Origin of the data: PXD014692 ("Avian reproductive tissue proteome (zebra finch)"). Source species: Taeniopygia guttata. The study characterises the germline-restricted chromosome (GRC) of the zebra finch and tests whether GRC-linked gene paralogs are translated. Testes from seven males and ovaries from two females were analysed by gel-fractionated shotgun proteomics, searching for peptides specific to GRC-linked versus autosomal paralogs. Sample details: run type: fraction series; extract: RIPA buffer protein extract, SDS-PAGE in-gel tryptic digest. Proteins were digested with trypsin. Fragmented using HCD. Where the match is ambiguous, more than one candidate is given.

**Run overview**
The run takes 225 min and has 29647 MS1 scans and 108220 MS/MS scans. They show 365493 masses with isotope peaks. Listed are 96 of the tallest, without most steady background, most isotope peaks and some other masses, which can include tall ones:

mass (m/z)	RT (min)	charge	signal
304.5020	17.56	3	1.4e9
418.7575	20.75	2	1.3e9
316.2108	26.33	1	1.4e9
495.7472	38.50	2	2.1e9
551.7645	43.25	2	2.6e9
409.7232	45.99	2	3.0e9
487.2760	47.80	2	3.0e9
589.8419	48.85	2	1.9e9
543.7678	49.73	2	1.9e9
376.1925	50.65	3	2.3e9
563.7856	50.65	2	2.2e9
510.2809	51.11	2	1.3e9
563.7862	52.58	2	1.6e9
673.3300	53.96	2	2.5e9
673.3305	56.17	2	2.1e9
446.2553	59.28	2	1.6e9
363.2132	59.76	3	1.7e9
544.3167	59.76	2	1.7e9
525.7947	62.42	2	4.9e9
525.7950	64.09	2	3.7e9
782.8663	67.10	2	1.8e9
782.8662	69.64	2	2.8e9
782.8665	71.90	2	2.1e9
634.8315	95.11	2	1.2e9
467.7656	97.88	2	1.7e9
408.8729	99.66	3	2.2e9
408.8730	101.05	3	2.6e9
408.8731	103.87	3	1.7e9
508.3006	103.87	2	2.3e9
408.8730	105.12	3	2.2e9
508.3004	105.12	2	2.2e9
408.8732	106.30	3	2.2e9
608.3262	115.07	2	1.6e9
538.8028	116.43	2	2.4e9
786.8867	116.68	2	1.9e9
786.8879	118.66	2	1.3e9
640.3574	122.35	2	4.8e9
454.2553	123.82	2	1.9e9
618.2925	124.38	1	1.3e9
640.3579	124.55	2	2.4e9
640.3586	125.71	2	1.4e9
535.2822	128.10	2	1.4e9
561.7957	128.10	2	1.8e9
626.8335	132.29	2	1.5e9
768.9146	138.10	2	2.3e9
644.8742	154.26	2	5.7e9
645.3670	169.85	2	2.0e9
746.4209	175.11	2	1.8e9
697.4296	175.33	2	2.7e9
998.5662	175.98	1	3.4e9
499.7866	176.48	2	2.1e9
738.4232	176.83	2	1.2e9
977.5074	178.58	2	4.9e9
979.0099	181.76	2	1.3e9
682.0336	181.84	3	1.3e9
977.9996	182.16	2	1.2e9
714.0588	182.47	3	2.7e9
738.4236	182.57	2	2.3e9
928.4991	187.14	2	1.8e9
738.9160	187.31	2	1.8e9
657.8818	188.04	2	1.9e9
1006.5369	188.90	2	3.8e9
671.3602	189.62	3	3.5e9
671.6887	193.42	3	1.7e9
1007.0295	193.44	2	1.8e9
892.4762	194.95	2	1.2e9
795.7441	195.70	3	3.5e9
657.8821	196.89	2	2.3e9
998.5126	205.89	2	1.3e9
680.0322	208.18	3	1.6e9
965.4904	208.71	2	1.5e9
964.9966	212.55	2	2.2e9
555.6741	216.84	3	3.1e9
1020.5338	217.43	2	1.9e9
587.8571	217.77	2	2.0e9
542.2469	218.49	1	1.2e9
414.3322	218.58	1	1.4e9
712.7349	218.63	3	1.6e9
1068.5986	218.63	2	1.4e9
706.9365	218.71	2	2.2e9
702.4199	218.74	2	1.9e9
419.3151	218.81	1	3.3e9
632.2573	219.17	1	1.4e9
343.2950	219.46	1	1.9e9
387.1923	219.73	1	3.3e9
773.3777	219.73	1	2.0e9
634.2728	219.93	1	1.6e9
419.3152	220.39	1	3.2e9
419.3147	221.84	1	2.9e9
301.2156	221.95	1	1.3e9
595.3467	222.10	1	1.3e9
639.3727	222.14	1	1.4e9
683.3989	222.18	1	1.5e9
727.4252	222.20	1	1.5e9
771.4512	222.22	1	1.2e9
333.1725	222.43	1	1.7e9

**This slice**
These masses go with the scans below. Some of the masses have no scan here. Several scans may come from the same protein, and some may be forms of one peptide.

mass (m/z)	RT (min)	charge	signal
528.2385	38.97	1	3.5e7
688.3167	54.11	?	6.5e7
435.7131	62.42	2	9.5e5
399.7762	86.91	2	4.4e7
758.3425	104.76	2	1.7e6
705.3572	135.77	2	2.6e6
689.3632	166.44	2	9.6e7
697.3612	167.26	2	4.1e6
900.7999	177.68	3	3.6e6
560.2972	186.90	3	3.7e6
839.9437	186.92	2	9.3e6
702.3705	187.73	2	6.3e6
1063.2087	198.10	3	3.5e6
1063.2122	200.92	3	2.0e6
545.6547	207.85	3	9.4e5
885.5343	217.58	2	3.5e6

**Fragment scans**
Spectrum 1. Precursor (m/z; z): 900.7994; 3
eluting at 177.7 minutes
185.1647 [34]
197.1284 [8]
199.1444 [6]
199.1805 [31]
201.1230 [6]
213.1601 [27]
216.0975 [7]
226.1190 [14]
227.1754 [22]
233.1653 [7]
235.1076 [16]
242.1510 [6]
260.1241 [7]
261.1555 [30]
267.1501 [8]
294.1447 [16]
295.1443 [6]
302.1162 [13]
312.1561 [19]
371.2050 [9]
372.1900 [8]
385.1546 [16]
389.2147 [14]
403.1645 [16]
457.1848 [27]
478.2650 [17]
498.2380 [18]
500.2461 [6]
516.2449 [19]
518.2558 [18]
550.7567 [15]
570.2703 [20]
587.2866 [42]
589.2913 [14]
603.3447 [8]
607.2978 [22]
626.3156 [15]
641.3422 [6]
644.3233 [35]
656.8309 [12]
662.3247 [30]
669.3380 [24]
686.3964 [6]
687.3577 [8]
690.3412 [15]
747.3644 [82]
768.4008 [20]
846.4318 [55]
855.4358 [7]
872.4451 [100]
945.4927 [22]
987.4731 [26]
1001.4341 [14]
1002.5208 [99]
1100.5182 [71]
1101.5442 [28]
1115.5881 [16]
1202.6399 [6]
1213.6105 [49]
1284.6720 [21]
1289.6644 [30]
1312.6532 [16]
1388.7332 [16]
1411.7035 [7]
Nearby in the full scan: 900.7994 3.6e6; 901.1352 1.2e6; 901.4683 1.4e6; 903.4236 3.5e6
Peptide call: VLSGSAEPC(+57.02)AQLVVSSIGVVGTAEQNK
Confidence: confident, 99%
Protein: D-dopachrome decarboxylase (B5G0R8)
Explained peaks: 185.1647 a(2); 199.1444 int. VV; 201.1230 int. LS; 213.1601 b(2); 216.0975 int. GSA; 242.1510 int. QL; 261.1555 y(2); 371.2050 y(3)-H2O; 372.1900 y(3)-NH3; 389.2147 y(3); 457.1848 int. PC(+57.02)AQ; 500.2461 y(4)-H2O; 518.2558 y(4); 570.2703 int. PC(+57.02)AQL; 589.2913 y(5); 626.3156 b(7)-H2O; 644.3233 b(7); 669.3380 int. PC(+57.02)AQLV; 690.3412 y(6); 747.3644 y(7); 846.4318 y(8); 945.4927 y(9); 1002.5208 y(10); 1100.5182 b(11); 1115.5881 y(11); 1202.6399 y(12); 1289.6644 y(13); 1312.6532 b(13); 1388.7332 y(14); 1411.7035 b(14)

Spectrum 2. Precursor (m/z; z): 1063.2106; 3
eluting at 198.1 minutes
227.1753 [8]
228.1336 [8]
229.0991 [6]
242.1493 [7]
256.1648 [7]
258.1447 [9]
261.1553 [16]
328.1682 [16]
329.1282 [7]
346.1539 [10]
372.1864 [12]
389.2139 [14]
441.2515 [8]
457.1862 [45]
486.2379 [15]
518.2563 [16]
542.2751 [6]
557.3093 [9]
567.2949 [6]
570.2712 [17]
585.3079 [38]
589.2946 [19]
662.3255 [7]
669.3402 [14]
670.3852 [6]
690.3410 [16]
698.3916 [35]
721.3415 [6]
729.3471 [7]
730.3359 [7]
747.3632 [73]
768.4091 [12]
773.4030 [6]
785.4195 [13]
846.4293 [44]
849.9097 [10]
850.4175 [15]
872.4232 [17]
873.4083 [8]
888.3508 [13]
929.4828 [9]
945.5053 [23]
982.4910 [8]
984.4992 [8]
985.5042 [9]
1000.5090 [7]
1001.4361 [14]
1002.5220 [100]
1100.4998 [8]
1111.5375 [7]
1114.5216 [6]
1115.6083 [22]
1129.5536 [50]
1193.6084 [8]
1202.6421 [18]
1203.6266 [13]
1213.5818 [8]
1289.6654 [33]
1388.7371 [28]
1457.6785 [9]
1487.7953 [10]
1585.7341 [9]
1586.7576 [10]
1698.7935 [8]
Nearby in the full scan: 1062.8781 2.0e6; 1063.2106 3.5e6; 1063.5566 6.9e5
Peptide call: SGLPMVLSGSAEPC(+57.02)AQLVVSSIGVVGTAEQNK as its M+2 isotope
Confidence: confident, 99%
Protein: D-dopachrome decarboxylase (B5G0R8)
Explained peaks: 229.0991 int. PM; 242.1493 int. QL; 256.1648 int. GVV; 258.1447 b(3); 261.1553 y(2); 328.1682 int. PMV; 329.1282 int. PC(+57.02)A; 372.1864 y(3)-NH3; 389.2139 y(3); 441.2515 int. LPMV; 457.1862 int. PC(+57.02)AQ; 486.2379 b(5); 518.2563 y(4); 557.3093 a(6); 567.2949 b(6)-H2O; 570.2712 int. PC(+57.02)AQL; 585.3079 b(6); 589.2946 y(5); 669.3402 int. PC(+57.02)AQLV; 690.3410 y(6); 698.3916 b(7); 729.3471 y(7)-H2O; 730.3359 y(7)-NH3; 747.3632 y(7); 785.4195 b(8); 846.4293 y(8); 929.4828 b(10); 945.5053 y(9); 982.4910 b(11)-H2O; 984.4992 y(10)-H2O; 985.5042 y(10)-NH3; 1000.5090 b(11); 1002.5220 y(10); 1111.5375 b(12)-H2O; 1115.6083 y(11); 1129.5536 b(12); 1202.6421 y(12); 1289.6654 y(13); 1388.7371 y(14); 1457.6785 b(15); 1487.7953 y(15); 1585.7341 b(16)

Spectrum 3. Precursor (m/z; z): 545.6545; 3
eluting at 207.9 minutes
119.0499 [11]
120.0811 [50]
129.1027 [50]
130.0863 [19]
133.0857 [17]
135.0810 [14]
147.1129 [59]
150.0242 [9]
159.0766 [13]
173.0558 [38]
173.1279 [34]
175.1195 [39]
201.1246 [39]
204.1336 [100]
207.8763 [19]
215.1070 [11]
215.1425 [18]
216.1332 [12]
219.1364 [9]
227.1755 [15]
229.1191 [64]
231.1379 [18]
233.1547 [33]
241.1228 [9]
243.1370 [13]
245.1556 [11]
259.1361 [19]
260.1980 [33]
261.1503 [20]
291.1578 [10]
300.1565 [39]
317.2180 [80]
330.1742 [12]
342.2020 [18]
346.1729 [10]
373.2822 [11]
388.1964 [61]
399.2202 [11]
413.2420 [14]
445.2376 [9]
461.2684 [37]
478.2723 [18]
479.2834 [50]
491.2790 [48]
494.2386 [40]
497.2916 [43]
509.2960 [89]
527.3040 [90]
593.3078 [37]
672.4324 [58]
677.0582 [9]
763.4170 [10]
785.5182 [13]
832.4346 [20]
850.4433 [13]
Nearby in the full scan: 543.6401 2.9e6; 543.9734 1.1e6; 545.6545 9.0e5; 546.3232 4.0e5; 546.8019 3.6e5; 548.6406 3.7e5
Peptide call: DGALHVIGSLADILLK
Confidence: confident, 99%
Protein: Importin 8 (IPO8, H0ZMH9)
Explained peaks: 129.1027 y(1)-H2O; 130.0863 y(1)-NH3; 147.1129 y(1); 173.0558 b(2); 260.1980 y(2); 300.1565 int. LAD; 342.2020 int. DIL; 373.2822 y(3); 413.2420 int. LADI; 494.2386 b(5); 593.3078 b(6); 672.4324 y(6); 763.4170 b(8); 785.5182 y(7); 832.4346 b(9)-H2O; 850.4433 b(9)

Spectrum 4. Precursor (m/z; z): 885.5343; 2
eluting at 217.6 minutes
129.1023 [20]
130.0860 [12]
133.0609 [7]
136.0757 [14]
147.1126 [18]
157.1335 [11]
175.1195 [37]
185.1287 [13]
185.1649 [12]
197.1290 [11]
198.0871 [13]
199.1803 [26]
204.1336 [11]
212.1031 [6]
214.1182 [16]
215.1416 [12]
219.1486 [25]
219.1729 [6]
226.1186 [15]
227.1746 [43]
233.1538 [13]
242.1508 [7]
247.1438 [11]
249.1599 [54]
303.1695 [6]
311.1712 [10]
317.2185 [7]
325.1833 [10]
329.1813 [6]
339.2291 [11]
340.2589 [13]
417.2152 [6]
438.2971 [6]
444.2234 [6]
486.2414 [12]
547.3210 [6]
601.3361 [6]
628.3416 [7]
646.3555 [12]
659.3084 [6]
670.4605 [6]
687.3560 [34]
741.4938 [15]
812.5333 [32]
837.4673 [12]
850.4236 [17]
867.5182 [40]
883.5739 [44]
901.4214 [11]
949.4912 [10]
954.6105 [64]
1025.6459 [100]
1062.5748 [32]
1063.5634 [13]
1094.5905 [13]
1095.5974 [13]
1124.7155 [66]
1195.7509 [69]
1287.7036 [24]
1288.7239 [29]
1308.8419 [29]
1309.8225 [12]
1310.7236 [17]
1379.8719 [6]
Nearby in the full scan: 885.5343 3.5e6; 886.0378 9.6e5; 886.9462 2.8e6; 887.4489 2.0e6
Peptide call: FVGSALAVAAAAAALVVLR
Confidence: confident, 99%
Protein: Protein JTB (H1A443)
Explained peaks: 157.1335 int. AL-CO; 175.1195 y(1); 185.1287 int. AL; 214.1182 int. AAA; 219.1486 a(2); 242.1508 int. AVA; 247.1438 b(2); 329.1813 int. GSAL; 444.2234 b(5)-H2O; 628.3416 b(7)-H2O; 646.3555 b(7); 670.4605 y(6); 741.4938 y(7); 812.5333 y(8); 883.5739 y(9); 954.6105 y(10); 1025.6459 y(11); 1124.7155 y(12); 1195.7509 y(13); 1308.8419 y(14); 1379.8719 y(15)

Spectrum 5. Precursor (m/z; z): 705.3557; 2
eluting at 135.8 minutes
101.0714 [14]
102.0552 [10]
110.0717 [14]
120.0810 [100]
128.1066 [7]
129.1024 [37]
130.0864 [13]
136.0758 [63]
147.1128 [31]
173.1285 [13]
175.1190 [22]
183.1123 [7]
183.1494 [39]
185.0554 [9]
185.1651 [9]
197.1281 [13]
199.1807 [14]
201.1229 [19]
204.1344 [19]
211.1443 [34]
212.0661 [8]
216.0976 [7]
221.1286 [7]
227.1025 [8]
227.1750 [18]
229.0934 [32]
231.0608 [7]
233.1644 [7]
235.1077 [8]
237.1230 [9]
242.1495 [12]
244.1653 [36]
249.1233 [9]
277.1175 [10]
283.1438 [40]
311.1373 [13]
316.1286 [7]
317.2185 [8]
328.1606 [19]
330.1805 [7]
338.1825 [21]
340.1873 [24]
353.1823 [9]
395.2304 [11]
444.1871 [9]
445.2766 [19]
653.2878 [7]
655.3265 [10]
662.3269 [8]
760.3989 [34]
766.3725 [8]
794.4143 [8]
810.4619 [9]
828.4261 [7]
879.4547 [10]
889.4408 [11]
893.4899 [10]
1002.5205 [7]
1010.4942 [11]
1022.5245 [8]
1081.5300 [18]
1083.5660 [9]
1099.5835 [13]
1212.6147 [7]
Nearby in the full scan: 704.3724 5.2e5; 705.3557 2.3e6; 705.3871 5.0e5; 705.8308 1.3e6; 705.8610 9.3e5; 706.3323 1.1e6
Peptide call: FYPLEPW(+31.99)QIGK
Confidence: fairly confident, 90%
Protein: D-dopachrome decarboxylase (B5G0R8)
Explained peaks: 101.0714 imm. Q; 102.0552 imm. E; 120.0810 imm. F; 129.1024 y(1)-H2O; 130.0864 y(1)-NH3; 136.0758 imm. Y; 147.1128 y(1); 204.1344 y(2); 283.1438 a(2); 311.1373 b(2); 317.2185 y(3); 340.1873 int. PLE; 444.1871 int. PW(+31.99)Q; 445.2766 y(4); 760.3989 y(6); 889.4408 y(7); 1002.5205 y(8); 1099.5835 y(9)

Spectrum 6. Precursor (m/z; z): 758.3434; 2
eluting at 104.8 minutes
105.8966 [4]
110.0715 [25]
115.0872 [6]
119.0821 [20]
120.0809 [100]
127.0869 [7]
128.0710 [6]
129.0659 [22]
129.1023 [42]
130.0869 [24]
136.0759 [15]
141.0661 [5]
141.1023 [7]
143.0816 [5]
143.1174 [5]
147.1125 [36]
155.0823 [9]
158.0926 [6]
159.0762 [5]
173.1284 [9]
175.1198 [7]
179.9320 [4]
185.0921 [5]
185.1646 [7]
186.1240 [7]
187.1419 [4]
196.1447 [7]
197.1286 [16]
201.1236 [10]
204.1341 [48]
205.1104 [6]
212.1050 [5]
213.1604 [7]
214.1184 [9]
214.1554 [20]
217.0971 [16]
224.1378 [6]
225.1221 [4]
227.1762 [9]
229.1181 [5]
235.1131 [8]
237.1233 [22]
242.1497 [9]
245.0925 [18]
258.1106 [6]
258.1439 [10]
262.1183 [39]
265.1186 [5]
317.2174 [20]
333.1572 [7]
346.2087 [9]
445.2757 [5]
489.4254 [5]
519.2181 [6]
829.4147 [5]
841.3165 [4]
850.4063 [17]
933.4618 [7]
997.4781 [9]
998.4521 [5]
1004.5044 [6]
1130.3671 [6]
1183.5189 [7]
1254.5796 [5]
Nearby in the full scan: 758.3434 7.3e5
Peptide call: FNADAFEEM(+15.99)VAQK
Confidence: confident, 99%
Protein: 60S ribosomal protein L10 (RPL10, A0A674HBQ5)
Explained peaks: 120.0809 imm. F; 129.1023 y(1)-H2O; 130.0869 y(1)-NH3; 147.1125 y(1); 245.0925 b(2)-NH3; 258.1106 int. ADA; 258.1439 y(2)-NH3; 262.1183 b(2); 333.1572 b(3); 346.2087 y(3); 445.2757 y(4); 519.2181 b(5); 850.4063 y(7); 933.4618 y(8)-CH4SO; 997.4781 y(8); 1004.5044 y(9)-CH4SO; 1183.5189 y(10); 1254.5796 y(11)

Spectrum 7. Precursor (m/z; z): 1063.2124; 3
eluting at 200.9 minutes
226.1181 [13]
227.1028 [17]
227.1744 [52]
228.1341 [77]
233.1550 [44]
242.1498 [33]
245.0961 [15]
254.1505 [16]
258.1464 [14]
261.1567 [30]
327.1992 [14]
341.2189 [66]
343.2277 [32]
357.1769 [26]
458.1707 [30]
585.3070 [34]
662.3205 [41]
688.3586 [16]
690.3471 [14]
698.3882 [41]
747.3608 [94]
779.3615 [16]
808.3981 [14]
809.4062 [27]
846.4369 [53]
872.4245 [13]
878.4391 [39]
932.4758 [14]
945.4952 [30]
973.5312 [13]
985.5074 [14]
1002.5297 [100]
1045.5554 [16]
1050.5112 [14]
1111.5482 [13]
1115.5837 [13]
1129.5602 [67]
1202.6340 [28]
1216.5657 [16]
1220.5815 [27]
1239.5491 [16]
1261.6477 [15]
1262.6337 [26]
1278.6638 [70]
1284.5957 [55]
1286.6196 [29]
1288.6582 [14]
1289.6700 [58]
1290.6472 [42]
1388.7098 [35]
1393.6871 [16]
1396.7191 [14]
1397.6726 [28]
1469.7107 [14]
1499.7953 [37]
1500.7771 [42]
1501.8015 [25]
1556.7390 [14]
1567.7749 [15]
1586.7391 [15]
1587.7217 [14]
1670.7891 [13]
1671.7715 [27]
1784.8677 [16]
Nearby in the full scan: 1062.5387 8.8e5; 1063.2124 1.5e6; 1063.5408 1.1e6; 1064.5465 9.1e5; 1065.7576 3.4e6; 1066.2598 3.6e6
Peptide call: SGLPMVLSGSAEPC(+57.02)AQLVVSSIGVVGTAEQNK as its M+2 isotope
Confidence: fairly confident, 85%
Protein: D-dopachrome decarboxylase (B5G0R8)
Explained peaks: 258.1464 b(3); 261.1567 y(2); 341.2189 int. QLV; 458.1707 int. AEPC(+57.02); 585.3070 b(6); 690.3471 y(6); 698.3882 b(7); 747.3608 y(7); 846.4369 y(8); 945.4952 y(9); 985.5074 y(10)-NH3; 1002.5297 y(10); 1111.5482 b(12)-H2O; 1115.5837 y(11); 1129.5602 b(12); 1202.6340 y(12); 1289.6700 y(13)

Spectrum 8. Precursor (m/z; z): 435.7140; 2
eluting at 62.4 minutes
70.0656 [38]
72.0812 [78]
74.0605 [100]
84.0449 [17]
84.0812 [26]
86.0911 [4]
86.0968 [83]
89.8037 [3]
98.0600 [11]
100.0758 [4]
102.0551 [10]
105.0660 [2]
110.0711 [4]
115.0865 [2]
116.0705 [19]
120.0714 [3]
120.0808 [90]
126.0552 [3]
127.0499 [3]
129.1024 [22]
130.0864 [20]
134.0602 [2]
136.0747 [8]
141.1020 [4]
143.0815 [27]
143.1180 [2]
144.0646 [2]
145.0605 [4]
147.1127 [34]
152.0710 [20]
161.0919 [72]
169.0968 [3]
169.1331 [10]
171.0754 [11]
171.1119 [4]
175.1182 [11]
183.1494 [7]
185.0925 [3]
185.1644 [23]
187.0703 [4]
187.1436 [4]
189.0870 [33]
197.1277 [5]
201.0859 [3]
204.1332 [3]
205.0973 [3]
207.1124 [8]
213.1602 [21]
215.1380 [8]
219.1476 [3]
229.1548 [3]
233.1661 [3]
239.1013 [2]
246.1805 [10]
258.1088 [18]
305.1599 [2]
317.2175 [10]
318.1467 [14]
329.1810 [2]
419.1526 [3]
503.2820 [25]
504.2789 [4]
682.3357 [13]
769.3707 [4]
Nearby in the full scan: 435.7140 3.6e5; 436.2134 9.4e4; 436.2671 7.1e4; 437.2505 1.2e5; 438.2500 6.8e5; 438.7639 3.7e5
Peptide call: TSESYVGK
Confidence: doubtful, 35%
Protein: Glucosylceramidase (LOC100227578, H1A258), if the peptide is right
Explained peaks: 72.0812 imm. V; 74.0605 a(1); 84.0449 imm. E-H2O; 84.0812 imm. K-NH3; 102.0551 imm. E; 129.1024 y(1)-H2O; 130.0864 y(1)-NH3; 136.0747 imm. Y; 147.1127 y(1); 161.0919 a(2); 171.0754 b(2)-H2O; 189.0870 b(2); 204.1332 y(2); 682.3357 y(6); 769.3707 y(7)

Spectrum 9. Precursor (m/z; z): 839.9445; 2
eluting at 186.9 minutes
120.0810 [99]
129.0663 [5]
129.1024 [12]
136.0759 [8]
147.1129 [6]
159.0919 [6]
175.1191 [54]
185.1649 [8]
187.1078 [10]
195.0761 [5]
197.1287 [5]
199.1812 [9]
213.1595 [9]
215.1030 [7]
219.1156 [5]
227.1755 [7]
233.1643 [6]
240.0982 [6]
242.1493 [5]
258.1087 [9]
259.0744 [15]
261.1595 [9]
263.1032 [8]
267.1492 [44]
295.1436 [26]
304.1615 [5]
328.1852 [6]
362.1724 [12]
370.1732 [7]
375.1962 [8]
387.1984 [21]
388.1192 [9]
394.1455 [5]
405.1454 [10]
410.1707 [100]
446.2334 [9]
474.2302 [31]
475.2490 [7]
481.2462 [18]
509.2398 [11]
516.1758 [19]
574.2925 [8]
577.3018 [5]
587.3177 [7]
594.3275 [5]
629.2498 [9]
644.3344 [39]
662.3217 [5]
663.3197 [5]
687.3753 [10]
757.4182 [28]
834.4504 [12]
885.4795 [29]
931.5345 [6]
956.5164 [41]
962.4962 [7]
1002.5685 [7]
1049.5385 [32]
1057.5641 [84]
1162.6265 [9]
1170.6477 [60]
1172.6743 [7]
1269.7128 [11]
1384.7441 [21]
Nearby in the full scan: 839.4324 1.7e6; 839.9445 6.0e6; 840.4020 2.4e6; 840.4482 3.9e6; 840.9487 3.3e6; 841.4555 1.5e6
Peptide call: FFDVLTAQLGLSPDR
Confidence: confident, 99%
Protein: D-dopachrome decarboxylase (B5G0R8)
Explained peaks: 120.0810 imm. F; 175.1191 y(1); 185.1649 int. VL-CO; 187.1078 int. DV-CO; 213.1595 int. VL; 215.1030 int. DV; 242.1493 int. QL; 263.1032 int. FD; 267.1492 a(2); 295.1436 b(2); 328.1852 int. DVL; 362.1724 int. FDV; 370.1732 y(3)-NH3; 387.1984 y(3); 410.1707 b(3); 474.2302 y(4); 481.2462 a(4); 509.2398 b(4); 587.3177 y(5); 644.3344 y(6); 757.4182 y(7); 885.4795 y(8); 956.5164 y(9); 1057.5641 y(10); 1170.6477 y(11); 1269.7128 y(12); 1384.7441 y(13)

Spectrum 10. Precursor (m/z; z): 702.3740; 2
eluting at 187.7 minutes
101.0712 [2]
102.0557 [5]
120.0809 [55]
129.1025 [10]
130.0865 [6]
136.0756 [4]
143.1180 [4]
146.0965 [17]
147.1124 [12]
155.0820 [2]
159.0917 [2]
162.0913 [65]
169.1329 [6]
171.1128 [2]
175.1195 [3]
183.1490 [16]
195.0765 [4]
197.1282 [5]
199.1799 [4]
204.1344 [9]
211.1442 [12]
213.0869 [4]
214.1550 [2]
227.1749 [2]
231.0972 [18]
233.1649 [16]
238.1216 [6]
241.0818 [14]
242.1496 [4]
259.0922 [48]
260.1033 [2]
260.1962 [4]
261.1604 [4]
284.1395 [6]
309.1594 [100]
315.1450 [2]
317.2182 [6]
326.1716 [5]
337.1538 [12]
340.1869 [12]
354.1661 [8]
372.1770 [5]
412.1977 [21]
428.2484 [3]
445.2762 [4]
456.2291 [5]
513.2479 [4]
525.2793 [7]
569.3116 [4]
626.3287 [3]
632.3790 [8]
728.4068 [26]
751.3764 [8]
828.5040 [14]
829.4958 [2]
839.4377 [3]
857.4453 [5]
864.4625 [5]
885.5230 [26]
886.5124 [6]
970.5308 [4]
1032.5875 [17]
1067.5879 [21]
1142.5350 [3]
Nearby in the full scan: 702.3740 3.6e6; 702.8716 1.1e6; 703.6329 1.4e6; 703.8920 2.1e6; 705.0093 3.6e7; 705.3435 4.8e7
Against scan 5, this peptide measures about 5.96 Da lighter. The peaks in common include scan 5's y(1), y(2), y(3) and y(4).
Peptide call: (+26.02)-FYPLEPWQIGK
Confidence: fairly confident, 90%
Protein: D-dopachrome decarboxylase (B5G0R8)
Explained peaks: 101.0712 imm. Q; 102.0557 imm. E; 120.0809 imm. F; 129.1025 y(1)-H2O; 130.0865 y(1)-NH3; 136.0756 imm. Y; 143.1180 int. IG-CO; 146.0965 a(1); 147.1124 y(1); 159.0917 imm. W; 171.1128 int. IG; 183.1490 int. PL-CO; 204.1344 y(2); 211.1442 int. PL; 214.1550 int. QI-CO; 242.1496 int. QI; 284.1395 int. PW; 309.1594 a(2); 315.1450 int. WQ; 317.2182 y(3); 337.1538 b(2); 340.1869 int. PLE; 412.1977 int. PWQ; 428.2484 y(4)-NH3; 445.2762 y(4); 525.2793 int. PWQI; 728.4068 y(6); 751.3764 int. PLEPWQ; 839.4377 y(7)-H2O; 857.4453 y(7); 970.5308 y(8); 1067.5879 y(9)

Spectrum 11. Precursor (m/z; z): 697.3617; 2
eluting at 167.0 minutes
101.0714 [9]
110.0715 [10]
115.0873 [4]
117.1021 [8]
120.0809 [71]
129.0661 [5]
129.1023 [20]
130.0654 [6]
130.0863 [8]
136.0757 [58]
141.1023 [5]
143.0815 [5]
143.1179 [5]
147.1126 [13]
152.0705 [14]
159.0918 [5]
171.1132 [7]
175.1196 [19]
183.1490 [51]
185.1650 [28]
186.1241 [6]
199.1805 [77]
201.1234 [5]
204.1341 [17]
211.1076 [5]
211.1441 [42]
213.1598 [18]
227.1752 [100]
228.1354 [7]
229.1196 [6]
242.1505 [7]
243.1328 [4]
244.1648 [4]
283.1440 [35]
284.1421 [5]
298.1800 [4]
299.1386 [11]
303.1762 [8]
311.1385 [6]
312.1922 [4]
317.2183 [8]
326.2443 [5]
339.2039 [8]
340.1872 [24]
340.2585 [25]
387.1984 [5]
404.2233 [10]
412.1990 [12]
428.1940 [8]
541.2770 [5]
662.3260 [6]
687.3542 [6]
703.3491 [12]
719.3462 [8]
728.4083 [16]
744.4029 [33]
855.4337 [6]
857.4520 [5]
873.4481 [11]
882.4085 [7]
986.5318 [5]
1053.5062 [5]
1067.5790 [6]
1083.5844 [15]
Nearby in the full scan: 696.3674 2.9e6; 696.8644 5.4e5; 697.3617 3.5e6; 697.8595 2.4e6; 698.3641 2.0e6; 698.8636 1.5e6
Against scan 10, this peptide measures about 10.02 Da lighter. Recurring here: that scan's y(1), y(2) and y(3).
Peptide call: FYPLEPW(+15.99)QIGK
Confidence: leaning, 65%
Other contenders: FYPLEP(+15.99)WQIGK (doubtful, 10%)
Same sequence; the site is what is uncertain.
Protein: D-dopachrome decarboxylase (B5G0R8), if the peptide is right
Explained peaks for the leading candidate: 101.0714 imm. Q; 120.0809 imm. F; 129.1023 y(1)-H2O; 130.0863 y(1)-NH3; 136.0757 imm. Y; 147.1126 y(1); 159.0918 imm. W; 186.1241 y(2)-H2O; 204.1341 y(2); 283.1440 a(2); 311.1385 b(2); 317.2183 y(3); 340.1872 int. PLE; 428.1940 int. PW(+15.99)Q; 541.2770 int. PW(+15.99)QI; 744.4029 y(6); 855.4337 y(7)-H2O; 873.4481 y(7); 986.5318 y(8); 1083.5844 y(9)

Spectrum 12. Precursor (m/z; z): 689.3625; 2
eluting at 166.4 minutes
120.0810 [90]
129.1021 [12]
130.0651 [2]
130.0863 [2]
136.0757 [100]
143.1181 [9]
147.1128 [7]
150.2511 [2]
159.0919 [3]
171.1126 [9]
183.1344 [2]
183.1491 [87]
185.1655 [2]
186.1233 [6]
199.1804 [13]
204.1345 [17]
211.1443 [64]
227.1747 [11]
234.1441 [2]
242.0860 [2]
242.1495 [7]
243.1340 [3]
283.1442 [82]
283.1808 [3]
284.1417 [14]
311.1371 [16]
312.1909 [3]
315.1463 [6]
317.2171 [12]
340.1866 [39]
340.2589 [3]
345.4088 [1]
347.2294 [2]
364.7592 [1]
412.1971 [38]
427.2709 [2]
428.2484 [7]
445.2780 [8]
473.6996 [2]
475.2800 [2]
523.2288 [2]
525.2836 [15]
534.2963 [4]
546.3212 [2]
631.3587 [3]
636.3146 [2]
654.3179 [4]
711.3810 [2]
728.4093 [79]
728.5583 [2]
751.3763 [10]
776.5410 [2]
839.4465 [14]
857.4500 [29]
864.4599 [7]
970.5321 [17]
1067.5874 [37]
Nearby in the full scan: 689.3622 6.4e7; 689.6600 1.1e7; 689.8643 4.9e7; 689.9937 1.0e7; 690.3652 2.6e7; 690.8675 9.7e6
Relative to scan 10, the neutral mass is about 26.02 Da lighter. The peaks in common include scan 10's y(1), y(2), y(3), y(4), y(6), y(7), y(8) and y(9). Shifted by that mass: that scan's b(2) to 311.1371.
Peptide call: FYPLEPWQIGK
Confidence: confident, 99%
Protein: D-dopachrome decarboxylase (B5G0R8)
Explained peaks: 120.0810 imm. F; 129.1021 y(1)-H2O; 130.0863 y(1)-NH3; 136.0757 imm. Y; 143.1181 int. IG-CO; 147.1128 y(1); 159.0919 imm. W; 171.1126 int. IG; 183.1491 int. PL-CO; 186.1233 y(2)-H2O; 204.1345 y(2); 211.1443 int. PL; 242.1495 int. QI; 243.1340 int. LE; 283.1442 a(2); 284.1417 int. PW; 311.1371 b(2); 315.1463 int. WQ; 317.2171 y(3); 340.1866 int. PLE; 412.1971 int. PWQ; 428.2484 y(4)-NH3; 445.2780 y(4); 525.2836 int. PWQI; 534.2963 y(9)²⁺; 631.3587 y(5); 711.3810 y(6)-NH3; 728.4093 y(6); 751.3763 int. PLEPWQ; 839.4465 y(7)-H2O; 857.4500 y(7); 970.5321 y(8); 1067.5874 y(9)

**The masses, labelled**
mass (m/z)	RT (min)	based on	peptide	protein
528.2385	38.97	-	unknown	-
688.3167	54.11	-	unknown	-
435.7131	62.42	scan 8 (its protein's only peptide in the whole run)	TSESYVGK (only a guess)	Glucosylceramidase (H1A258), if the peptide is right (rests on one peptide)
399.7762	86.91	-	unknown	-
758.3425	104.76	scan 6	FNADAFEEM(+15.99)VAQK	RPL10
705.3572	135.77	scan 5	FYPLEPW(+31.99)QIGK	D-dopachrome decarboxylase (B5G0R8)
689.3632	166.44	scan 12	FYPLEPWQIGK	D-dopachrome decarboxylase (B5G0R8)
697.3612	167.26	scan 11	FYPLEPW(+15.99)QIGK (uncertain)	D-dopachrome decarboxylase (B5G0R8), if the peptide is right
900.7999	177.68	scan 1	VLSGSAEPC(+57.02)AQLVVSSIGVVGTAEQNK	D-dopachrome decarboxylase (B5G0R8)
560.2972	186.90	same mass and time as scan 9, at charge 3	FFDVLTAQLGLSPDR	D-dopachrome decarboxylase (B5G0R8)
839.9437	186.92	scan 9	FFDVLTAQLGLSPDR	D-dopachrome decarboxylase (B5G0R8)
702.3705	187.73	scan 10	(+26.02)-FYPLEPWQIGK	D-dopachrome decarboxylase (B5G0R8)
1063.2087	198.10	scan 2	SGLPMVLSGSAEPC(+57.02)AQLVVSSIGVVGTAEQNK as its M+2 isotope	D-dopachrome decarboxylase (B5G0R8)
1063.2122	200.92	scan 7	SGLPMVLSGSAEPC(+57.02)AQLVVSSIGVVGTAEQNK as its M+2 isotope	D-dopachrome decarboxylase (B5G0R8)
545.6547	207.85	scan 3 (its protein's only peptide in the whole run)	DGALHVIGSLADILLK	IPO8 (rests on one peptide)
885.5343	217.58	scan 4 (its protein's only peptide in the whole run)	FVGSALAVAAAAAALVVLR	Protein JTB (H1A443) (rests on one peptide)

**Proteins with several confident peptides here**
- Scans 1, 2, 5, 7, 9, 10 and 12: 4 peptides of D-dopachrome decarboxylase (B5G0R8). These scans cover residues 44-75, 81-95 and 100-110 of its 118 residues. Scan 11 may belong here too.